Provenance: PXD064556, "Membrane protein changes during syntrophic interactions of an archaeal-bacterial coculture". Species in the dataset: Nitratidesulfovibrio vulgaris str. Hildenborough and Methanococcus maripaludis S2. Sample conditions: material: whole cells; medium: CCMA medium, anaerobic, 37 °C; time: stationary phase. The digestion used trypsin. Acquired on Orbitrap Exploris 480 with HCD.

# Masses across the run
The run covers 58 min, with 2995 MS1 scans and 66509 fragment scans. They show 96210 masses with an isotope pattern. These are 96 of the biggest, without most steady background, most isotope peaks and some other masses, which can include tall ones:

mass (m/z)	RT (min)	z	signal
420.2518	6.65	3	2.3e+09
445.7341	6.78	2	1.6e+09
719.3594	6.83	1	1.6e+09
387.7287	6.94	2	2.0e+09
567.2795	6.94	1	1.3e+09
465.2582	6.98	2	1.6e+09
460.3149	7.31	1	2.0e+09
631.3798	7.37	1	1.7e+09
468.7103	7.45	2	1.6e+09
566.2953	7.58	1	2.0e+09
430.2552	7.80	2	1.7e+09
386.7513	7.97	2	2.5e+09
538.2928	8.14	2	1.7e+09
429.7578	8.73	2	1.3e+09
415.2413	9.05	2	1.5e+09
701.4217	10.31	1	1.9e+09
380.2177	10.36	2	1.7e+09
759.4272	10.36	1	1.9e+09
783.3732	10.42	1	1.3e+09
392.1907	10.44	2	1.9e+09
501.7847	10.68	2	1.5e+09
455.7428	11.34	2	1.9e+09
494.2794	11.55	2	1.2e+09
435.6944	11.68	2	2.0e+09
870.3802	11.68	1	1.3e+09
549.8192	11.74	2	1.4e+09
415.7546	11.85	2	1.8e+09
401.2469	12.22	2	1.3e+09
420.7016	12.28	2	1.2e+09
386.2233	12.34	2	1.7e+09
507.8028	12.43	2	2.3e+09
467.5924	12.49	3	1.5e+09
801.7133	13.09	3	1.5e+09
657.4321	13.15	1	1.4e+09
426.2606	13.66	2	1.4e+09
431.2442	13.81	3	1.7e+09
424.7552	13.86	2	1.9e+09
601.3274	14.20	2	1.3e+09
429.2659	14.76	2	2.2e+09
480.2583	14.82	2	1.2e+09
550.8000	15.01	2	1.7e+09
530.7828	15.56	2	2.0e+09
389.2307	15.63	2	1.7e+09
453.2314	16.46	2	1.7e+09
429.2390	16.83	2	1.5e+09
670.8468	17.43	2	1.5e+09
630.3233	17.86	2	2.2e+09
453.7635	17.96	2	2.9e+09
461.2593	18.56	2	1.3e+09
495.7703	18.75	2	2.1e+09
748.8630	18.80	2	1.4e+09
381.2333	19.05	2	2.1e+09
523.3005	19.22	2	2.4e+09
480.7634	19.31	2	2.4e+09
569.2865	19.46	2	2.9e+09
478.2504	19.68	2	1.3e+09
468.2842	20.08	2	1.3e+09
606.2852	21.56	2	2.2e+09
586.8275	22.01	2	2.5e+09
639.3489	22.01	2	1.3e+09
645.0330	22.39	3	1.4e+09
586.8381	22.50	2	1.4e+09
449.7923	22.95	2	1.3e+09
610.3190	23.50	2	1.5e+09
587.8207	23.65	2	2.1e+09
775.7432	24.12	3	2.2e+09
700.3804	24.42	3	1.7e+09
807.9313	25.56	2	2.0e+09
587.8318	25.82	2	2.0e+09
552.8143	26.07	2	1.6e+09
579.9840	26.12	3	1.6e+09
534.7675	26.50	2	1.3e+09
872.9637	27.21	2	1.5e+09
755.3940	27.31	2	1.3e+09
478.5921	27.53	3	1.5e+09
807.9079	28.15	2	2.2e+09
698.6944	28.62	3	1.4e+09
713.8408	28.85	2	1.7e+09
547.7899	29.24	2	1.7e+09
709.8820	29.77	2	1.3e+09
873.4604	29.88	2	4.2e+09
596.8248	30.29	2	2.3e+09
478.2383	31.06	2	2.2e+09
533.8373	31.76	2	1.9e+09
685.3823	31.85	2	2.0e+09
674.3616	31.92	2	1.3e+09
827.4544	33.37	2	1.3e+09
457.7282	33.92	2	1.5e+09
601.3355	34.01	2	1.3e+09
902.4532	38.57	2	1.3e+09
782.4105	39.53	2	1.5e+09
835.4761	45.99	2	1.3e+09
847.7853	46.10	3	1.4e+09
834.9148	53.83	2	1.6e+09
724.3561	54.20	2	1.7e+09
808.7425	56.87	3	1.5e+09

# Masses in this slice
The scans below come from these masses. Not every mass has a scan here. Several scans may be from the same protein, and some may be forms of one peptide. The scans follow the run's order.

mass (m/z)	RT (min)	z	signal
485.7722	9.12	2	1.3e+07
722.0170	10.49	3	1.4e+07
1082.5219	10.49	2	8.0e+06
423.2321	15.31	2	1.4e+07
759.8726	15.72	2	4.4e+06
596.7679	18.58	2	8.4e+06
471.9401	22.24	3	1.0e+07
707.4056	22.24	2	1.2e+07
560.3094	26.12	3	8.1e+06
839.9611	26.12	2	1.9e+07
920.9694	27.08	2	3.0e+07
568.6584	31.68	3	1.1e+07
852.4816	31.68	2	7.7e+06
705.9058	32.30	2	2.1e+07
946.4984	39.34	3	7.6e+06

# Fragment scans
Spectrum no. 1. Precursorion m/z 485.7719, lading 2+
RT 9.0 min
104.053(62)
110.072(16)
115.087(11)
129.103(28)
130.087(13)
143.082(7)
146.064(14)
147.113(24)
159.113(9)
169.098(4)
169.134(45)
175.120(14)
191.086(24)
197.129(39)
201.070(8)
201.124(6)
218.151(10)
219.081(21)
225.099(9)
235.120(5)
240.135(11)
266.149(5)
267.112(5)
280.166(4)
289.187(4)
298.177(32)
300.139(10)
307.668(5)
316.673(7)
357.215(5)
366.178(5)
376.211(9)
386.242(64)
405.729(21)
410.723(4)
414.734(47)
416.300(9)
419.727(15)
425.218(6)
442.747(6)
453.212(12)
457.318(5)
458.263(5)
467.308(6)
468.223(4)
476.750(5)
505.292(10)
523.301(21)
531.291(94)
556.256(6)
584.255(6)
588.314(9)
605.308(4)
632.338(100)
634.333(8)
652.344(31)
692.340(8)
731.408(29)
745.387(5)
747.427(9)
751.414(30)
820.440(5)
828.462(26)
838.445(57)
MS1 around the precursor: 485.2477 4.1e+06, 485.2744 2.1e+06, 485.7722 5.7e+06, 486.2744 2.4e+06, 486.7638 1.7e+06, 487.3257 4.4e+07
Peaks accounted for:
175.120: y1
531.291: y5
266.149: y5++
632.338: y6
316.673: y6++
731.408: y7
828.462: y8
414.734: y8++
143.082: b2
240.135: b3
307.668: y6-H2O++
405.729: y8-H2O++
115.087: a2
280.166: PVT-H2O internal
298.177: PVT internal
What it could be:
- AAPVTPATSR | 99%

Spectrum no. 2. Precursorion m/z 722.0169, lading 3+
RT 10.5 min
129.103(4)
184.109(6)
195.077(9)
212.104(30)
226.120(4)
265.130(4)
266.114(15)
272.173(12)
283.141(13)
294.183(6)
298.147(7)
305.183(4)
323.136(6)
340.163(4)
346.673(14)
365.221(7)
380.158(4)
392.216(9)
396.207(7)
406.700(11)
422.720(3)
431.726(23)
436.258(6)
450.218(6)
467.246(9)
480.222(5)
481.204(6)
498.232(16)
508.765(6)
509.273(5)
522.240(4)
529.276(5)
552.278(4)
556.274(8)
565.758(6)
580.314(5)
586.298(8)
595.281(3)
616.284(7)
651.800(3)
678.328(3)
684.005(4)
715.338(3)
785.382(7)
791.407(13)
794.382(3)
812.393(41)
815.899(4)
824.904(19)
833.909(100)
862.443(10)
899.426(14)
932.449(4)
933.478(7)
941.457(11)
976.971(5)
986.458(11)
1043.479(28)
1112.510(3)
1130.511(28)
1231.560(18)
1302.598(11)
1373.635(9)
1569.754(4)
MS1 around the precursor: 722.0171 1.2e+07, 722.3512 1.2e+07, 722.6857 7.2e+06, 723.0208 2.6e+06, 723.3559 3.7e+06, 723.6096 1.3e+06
Peaks accounted for:
305.183: y3
392.216: y4
529.276: y5
586.298: y6
715.338: y7
812.393: y8
406.700: y8++
899.426: y9
450.218: y9++
986.458: y10
1043.479: y11
522.240: y11++
1130.511: y12
565.758: y12++
1231.560: y13
616.284: y13++
1302.598: y14
651.800: y14++
1373.635: y15
1569.754: y17
785.382: y17++
833.909: y18++
941.457: y21++
976.971: y22++
684.005: y23+++
212.104: b2
283.141: b3
340.163: b4
498.232: b6
595.281: b7
791.407: b9
862.443: b10
933.478: b11
129.103: y1-H2O
794.382: y8-H2O
1112.510: y12-H2O
824.904: y18-H2O++
932.449: y21-H2O++
195.077: b2-NH3
265.130: b3-H2O
266.114: b3-NH3
323.136: b4-NH3
380.158: b5-NH3
480.222: b6-H2O
481.204: b6-NH3
184.109: a2
226.120: PAG internal
294.183: PPV internal
365.221: PPVA internal
436.258: PPVAA internal
What it could be:
- NPAGGTPPVAATSGSSPEGHSTGK | 99%

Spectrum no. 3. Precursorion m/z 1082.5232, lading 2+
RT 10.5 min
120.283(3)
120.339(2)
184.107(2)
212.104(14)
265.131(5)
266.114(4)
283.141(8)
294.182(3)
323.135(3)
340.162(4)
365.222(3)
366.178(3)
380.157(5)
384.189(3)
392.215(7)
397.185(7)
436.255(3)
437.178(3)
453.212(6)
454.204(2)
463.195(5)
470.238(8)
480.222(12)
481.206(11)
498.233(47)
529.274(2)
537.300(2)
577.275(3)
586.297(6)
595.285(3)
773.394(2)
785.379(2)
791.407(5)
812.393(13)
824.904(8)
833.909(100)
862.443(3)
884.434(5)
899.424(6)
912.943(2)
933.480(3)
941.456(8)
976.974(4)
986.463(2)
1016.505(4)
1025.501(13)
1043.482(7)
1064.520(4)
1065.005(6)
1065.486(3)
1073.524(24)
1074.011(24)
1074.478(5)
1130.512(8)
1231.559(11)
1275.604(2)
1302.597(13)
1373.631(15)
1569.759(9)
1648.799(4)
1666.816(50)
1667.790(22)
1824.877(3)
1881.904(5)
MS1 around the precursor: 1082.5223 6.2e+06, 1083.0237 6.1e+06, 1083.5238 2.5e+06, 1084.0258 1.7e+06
The same neutral mass as scan 2, in a different charge state and at about the same time. Recurring here: that scan's y13, y14, y15, y17, y17++, y18++, y21++ and y22++.
Peaks accounted for:
392.215: y4
529.274: y5
586.297: y6
812.393: y8
899.424: y9
986.463: y10
1043.482: y11
1130.512: y12
1231.559: y13
1302.597: y14
1373.631: y15
1569.759: y17
785.379: y17++
1666.816: y18
833.909: y18++
884.434: y19++
1824.877: y20
912.943: y20++
1881.904: y21
941.456: y21++
976.974: y22++
1025.501: y23++
212.104: b2
283.141: b3
340.162: b4
397.185: b5
498.233: b6
595.285: b7
791.407: b9
862.443: b10
933.480: b11
1648.799: y18-H2O
824.904: y18-H2O++
265.131: b3-H2O
266.114: b3-NH3
323.135: b4-NH3
380.157: b5-NH3
480.222: b6-H2O
481.206: b6-NH3
577.275: b7-H2O
773.394: b9-H2O
184.107: a2
470.238: a6
1073.524: parent-H2O++
1074.011: parent-NH3++
294.182: PPV internal
365.222: PPVA internal
384.189: PAGGT internal
436.255: PPVAA internal
What it could be:
- NPAGGTPPVAATSGSSPEGHSTGK | 99%

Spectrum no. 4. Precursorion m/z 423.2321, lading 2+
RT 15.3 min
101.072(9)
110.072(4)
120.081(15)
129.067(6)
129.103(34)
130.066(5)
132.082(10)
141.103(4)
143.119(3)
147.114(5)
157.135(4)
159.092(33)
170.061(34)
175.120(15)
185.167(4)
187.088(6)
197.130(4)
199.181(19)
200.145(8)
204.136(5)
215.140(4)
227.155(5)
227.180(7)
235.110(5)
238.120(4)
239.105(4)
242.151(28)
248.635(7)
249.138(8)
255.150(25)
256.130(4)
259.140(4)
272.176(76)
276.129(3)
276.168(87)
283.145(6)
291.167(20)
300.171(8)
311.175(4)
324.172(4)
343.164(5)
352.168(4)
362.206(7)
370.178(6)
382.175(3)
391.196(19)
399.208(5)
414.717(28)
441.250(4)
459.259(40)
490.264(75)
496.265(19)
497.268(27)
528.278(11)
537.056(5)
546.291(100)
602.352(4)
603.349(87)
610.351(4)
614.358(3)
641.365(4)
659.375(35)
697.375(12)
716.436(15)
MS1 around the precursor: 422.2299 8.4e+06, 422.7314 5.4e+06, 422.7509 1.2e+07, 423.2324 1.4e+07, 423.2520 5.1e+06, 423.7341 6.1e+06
Peaks accounted for:
147.114: y1
204.136: y2
291.167: y3
362.206: y4
459.259: y5
546.291: y6
659.375: y7
300.171: b2
129.103: y1-H2O
441.250: y5-H2O
528.278: y6-H2O
641.365: y7-H2O
272.176: a2
414.717: parent-NH3++
238.120: SPA-H2O internal
256.130: SPA internal
343.164: SPAS internal
159.092: immonium W
What it could be:
- WISPASGK | 99%
Likely also present: GAIIVDTR [z=2] - b2 129.067, y1 175.120, b3 242.151, y2 276.168, y3 391.196, y4 490.264, y5 603.349, y6 716.436

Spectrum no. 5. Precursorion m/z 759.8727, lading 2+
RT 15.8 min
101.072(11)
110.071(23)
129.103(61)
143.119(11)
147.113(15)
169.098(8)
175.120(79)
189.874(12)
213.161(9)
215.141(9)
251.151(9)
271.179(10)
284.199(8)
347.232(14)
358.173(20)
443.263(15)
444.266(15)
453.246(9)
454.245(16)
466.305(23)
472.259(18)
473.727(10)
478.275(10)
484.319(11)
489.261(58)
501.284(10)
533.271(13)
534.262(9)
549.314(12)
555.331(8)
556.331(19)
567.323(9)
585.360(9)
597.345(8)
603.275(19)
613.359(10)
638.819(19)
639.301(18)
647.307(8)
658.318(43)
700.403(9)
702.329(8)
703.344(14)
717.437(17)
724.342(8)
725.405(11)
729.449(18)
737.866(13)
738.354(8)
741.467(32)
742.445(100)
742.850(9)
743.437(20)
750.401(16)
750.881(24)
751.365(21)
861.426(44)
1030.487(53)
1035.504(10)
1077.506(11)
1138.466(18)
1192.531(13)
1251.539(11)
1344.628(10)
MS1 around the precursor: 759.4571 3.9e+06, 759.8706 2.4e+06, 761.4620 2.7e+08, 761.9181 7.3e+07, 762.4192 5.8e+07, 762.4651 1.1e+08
Peaks accounted for:
175.120: y1
489.261: y3
861.426: y7
1077.506: y9
1192.531: y10
658.318: b6
358.173: b7++
1030.487: b10
1344.628: b12
143.119: a2
751.365: parent-NH3++
101.072: immonium Q
What it could be:
- AVRDTDGTVDWQR | 99%

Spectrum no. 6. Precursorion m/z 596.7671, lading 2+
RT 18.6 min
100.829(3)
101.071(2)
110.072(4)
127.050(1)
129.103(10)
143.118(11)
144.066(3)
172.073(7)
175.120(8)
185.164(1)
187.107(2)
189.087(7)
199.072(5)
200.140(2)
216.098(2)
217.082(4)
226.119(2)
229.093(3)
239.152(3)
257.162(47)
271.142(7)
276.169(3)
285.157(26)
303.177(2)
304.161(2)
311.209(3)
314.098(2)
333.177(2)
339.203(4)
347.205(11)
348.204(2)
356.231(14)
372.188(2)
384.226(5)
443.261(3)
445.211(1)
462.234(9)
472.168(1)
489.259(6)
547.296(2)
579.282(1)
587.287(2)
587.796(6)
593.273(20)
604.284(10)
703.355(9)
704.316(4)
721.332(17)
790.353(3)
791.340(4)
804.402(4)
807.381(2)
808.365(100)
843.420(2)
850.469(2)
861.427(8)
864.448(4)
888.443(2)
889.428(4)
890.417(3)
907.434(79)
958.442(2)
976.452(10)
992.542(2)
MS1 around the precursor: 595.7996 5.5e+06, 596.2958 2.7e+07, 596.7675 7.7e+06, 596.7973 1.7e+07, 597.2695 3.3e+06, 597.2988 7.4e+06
Relative to scan 5, the neutral mass is about 326.21 Da lighter. Shared peaks include that scan's y1, y3 and y7.
Peaks accounted for:
175.120: y1
303.177: y2
489.259: y3
604.284: y4
703.355: y5
804.402: y6
861.427: y7
976.452: y8
217.082: b2
843.420: y7-H2O
958.442: y8-H2O
199.072: b2-H2O
314.098: b3-H2O
472.168: b5-H2O
189.087: a2
101.071: immonium Q
What it could be:
- DTDGTVDWQR | 99%
Likely also present: GGGIVSQMDATR [z=2] - b3 172.073, y2 276.169, b4 285.157, y3 347.205, b5 384.226, y4 462.234, y5 593.273, y6 721.332, y7 808.365, y8 907.434

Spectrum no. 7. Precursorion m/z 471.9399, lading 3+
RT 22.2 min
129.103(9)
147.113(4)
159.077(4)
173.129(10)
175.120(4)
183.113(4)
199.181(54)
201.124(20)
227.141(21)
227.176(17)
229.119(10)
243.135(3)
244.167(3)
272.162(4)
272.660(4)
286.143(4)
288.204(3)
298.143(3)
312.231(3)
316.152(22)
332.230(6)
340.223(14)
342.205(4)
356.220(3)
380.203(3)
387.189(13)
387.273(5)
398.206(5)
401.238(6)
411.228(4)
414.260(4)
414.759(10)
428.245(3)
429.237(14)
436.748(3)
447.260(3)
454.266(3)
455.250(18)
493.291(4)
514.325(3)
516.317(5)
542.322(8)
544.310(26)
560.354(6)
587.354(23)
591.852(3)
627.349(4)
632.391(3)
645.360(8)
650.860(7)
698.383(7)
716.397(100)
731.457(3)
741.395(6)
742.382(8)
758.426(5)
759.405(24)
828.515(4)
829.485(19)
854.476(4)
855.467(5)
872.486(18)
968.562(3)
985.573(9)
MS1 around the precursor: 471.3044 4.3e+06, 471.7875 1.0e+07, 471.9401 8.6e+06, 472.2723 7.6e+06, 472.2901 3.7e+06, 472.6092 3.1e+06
Peaks accounted for:
147.113: y1
332.230: y3
447.260: y4
544.310: y5
272.660: y5++
645.360: y6
759.405: y7
380.203: y7++
872.486: y8
436.748: y8++
985.573: y9
493.291: y9++
650.860: y12++
201.124: b2
316.152: b3
429.237: b4
542.322: b5
129.103: y1-H2O
627.349: y6-H2O
741.395: y7-H2O
742.382: y7-NH3
854.476: y8-H2O
855.467: y8-NH3
183.113: b2-H2O
298.143: b3-H2O
411.228: b4-H2O
173.129: a2
514.325: a5
342.205: DIL internal
398.206: PDGK internal
What it could be:
- LSDILLNTPDGKK | 99%
Likely also present: IIEAEVLR [z=2] - y1 175.120, b2 227.176, y2 288.204, b3 356.220, y3 387.273, y4 516.317, y5 587.354, y6 716.397, y7 829.485

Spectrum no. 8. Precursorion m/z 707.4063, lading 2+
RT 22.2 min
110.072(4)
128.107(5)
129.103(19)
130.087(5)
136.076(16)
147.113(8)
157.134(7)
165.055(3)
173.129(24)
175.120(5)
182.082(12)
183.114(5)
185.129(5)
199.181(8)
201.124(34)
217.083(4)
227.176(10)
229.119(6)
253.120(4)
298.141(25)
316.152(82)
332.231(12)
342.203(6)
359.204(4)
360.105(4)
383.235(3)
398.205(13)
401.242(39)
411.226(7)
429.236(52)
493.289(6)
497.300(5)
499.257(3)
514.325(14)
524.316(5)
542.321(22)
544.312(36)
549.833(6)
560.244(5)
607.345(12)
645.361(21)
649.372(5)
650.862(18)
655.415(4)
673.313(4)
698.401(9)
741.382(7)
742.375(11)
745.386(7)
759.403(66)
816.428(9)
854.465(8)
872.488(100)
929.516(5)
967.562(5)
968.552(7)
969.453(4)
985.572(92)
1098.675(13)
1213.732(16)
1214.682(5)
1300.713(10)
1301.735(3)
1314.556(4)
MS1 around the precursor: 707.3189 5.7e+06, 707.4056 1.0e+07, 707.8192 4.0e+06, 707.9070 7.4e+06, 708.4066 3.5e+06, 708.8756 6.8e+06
The same neutral mass as scan 7, in a different charge state and at about the same time. The peaks in common include that scan's y3, y5, y6, y7, y8, y9, y9++ and y12++.
Peaks accounted for:
147.113: y1
332.231: y3
544.312: y5
645.361: y6
759.403: y7
872.488: y8
985.572: y9
493.289: y9++
549.833: y10++
607.345: y11++
1300.713: y12
650.862: y12++
201.124: b2
316.152: b3
429.236: b4
542.321: b5
129.103: y1-H2O
130.087: y1-NH3
742.375: y7-NH3
968.552: y9-NH3
183.114: b2-H2O
298.141: b3-H2O
411.226: b4-H2O
173.129: a2
401.242: a4
514.325: a5
698.401: parent-H2O++
199.181: IL-CO internal
227.176: IL internal
229.119: DI internal
342.203: DIL internal
398.205: PDGK internal
What it could be:
- LSDILLNTPDGKK | 99%

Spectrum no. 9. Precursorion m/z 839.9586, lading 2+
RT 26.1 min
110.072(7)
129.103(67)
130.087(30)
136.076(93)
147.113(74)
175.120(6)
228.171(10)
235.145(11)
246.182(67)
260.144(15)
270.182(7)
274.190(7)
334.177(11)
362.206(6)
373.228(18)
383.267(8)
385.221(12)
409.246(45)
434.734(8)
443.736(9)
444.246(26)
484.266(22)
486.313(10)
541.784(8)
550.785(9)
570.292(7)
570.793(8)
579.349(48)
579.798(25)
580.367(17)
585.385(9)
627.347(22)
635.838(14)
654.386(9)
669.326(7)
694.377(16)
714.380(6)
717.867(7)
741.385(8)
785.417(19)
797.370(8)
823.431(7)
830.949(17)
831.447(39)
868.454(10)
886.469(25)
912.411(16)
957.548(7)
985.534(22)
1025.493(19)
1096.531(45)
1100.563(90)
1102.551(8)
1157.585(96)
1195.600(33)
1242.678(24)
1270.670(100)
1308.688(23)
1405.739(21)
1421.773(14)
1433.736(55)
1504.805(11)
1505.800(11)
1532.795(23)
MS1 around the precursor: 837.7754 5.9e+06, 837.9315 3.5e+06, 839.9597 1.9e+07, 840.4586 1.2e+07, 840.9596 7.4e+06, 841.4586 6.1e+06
Peaks accounted for:
147.113: y1
246.182: y2
409.246: y3
579.349: y5
694.377: y6
385.221: b3
627.347: b5
714.380: b6
785.417: b7
886.469: b8
443.736: b8++
985.534: b9
1100.563: b10
550.785: b10++
1157.585: b11
1270.670: b12
635.838: b12++
1433.736: b13
1532.795: b14
129.103: y1-H2O
130.087: y1-NH3
228.171: y2-H2O
1405.739: y13-H2O
1504.805: y14-H2O
868.454: b8-H2O
434.734: b8-H2O++
484.266: b9-H2O++
541.784: b10-H2O++
570.292: b11-H2O++
1242.678: a12
830.949: parent-H2O++
831.447: parent-NH3++
334.177: GLY internal
136.076: immonium Y
570.793: b11-H2O++ iso1
1505.800: y14-H2O iso1
What it could be:
- RVELESATVDGLYVK | 99%

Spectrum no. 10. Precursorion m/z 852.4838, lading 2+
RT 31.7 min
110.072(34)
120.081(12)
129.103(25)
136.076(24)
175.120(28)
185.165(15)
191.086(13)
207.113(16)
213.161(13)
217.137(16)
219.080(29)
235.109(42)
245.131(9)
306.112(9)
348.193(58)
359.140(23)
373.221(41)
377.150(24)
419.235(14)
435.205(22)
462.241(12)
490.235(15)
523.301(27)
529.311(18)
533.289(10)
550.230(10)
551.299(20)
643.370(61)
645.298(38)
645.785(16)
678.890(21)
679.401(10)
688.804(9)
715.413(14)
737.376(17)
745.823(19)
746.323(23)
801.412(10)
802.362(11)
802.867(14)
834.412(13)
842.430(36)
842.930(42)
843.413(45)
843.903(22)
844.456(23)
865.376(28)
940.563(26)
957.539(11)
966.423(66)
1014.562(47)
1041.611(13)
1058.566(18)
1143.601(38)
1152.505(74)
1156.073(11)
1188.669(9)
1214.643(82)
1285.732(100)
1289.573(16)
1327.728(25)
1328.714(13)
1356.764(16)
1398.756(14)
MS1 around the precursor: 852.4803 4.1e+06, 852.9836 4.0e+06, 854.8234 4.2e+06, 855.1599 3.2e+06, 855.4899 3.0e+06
Peaks accounted for:
940.563: y8
1041.611: y9
1188.669: y10
1285.732: y11
643.370: y11++
1356.764: y12
678.890: y12++
235.109: b2
348.193: b3
419.235: b4
129.103: y1-H2O
207.113: a2
120.081: immonium F
136.076: immonium Y
What it could be:
- AYLAPFTPLRLEQGK | 90%

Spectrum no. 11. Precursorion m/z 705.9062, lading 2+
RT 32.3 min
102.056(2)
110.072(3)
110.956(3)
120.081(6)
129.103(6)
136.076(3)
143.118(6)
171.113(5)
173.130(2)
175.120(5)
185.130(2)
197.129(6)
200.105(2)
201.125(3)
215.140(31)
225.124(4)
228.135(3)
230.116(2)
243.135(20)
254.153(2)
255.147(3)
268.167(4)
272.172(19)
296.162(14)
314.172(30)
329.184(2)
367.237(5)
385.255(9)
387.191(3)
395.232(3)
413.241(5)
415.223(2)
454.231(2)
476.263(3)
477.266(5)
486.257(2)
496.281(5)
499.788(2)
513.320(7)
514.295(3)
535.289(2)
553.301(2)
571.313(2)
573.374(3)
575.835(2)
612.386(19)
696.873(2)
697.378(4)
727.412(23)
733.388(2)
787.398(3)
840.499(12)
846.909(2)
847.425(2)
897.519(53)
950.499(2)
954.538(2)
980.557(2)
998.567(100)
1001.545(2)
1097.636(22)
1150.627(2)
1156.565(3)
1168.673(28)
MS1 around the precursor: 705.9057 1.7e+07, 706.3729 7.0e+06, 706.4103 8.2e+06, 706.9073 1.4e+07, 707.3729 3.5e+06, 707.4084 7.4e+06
Peaks accounted for:
175.120: y1
272.172: y2
385.255: y3
513.320: y4
612.386: y5
727.412: y6
840.499: y7
897.519: y8
998.567: y9
499.788: y9++
1097.636: y10
1168.673: y11
243.135: b2
314.172: b3
413.241: b4
571.313: b6
255.147: y2-NH3
980.557: y9-H2O
575.835: y11-H2O++
225.124: b2-H2O
296.162: b3-H2O
395.232: b4-H2O
496.281: b5-H2O
553.301: b6-H2O
102.056: a1
215.140: a2
143.118: AV-CO internal
171.113: AV internal
173.130: VT-CO internal
185.130: IA internal
201.125: VT internal
228.135: VQ internal
329.184: AVTG internal
387.191: TGLD internal
What it could be:
- EIAVTGLDVQIPR | 99%

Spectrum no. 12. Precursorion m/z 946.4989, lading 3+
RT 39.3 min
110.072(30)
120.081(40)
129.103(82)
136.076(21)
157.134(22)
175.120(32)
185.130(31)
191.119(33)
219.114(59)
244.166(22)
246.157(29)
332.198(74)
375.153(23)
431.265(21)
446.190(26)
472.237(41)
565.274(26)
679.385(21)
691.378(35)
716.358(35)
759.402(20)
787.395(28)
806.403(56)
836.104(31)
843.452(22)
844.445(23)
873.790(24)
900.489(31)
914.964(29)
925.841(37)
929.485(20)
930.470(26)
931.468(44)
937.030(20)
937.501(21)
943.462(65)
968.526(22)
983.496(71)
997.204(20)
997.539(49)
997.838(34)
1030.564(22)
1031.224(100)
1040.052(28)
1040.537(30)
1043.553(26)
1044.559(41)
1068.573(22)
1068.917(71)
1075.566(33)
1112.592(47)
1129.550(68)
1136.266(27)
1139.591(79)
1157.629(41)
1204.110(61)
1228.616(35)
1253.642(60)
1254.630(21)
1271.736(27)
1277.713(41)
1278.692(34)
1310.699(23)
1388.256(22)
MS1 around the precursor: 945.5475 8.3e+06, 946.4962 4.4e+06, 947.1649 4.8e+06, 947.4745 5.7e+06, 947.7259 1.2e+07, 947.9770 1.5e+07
Peaks accounted for:
175.120: y1
691.378: y7
806.403: y8
943.462: y9
472.237: y9++
1129.550: y10
565.274: y10++
1228.616: y11
914.964: y17++
983.496: y18++
1040.052: y19++
1075.566: y20++
1139.591: y22++
1204.110: y23++
1253.642: y24++
836.104: y24+++
873.790: y25+++
219.114: b2
332.198: b3
431.265: b4
759.402: b8
191.119: a2
157.134: AL-CO internal
185.130: AL internal
375.153: SDAT internal
110.072: immonium H
120.081: immonium F
What it could be:
- AFIVEGAALHLSDATLVWHDASLSGTR | 99%

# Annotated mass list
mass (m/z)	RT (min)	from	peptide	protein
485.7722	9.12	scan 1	AAPVTPATSR	DUF748 domain-containing protein (Q72DG8)
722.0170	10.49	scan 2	NPAGGTPPVAATSGSSPEGHSTGK	DUF748 domain-containing protein (Q72DG8)
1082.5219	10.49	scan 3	NPAGGTPPVAATSGSSPEGHSTGK	DUF748 domain-containing protein (Q72DG8)
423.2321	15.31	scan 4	WISPASGK	DUF748 domain-containing protein (Q72DG8)
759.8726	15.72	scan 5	AVRDTDGTVDWQR	DUF748 domain-containing protein (Q72DG8)
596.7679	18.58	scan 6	DTDGTVDWQR	DUF748 domain-containing protein (Q72DG8)
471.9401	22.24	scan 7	LSDILLNTPDGKK	DUF748 domain-containing protein (Q72DG8)
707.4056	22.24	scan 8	LSDILLNTPDGKK	DUF748 domain-containing protein (Q72DG8)
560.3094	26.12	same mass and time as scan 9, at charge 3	RVELESATVDGLYVK	DUF748 domain-containing protein (Q72DG8)
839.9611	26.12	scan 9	RVELESATVDGLYVK	DUF748 domain-containing protein (Q72DG8)
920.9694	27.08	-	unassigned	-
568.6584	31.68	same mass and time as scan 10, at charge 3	AYLAPFTPLRLEQGK	DUF748 domain-containing protein (Q72DG8)
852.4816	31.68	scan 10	AYLAPFTPLRLEQGK	DUF748 domain-containing protein (Q72DG8)
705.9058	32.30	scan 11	EIAVTGLDVQIPR	DUF748 domain-containing protein (Q72DG8)
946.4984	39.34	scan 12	AFIVEGAALHLSDATLVWHDASLSGTR	DUF748 domain-containing protein (Q72DG8)

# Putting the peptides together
- Scans 1, 2, 3, 4, 5, 6, 7, 8, 9, 10, 11 and 12: 10 peptides of DUF748 domain-containing protein (DVU_0961, Q72DG8, Nitratidesulfovibrio vulgaris). These scans cover residues 255-269, 296-308, 328-373, 408-431 and 441-480 of its 1354 residues.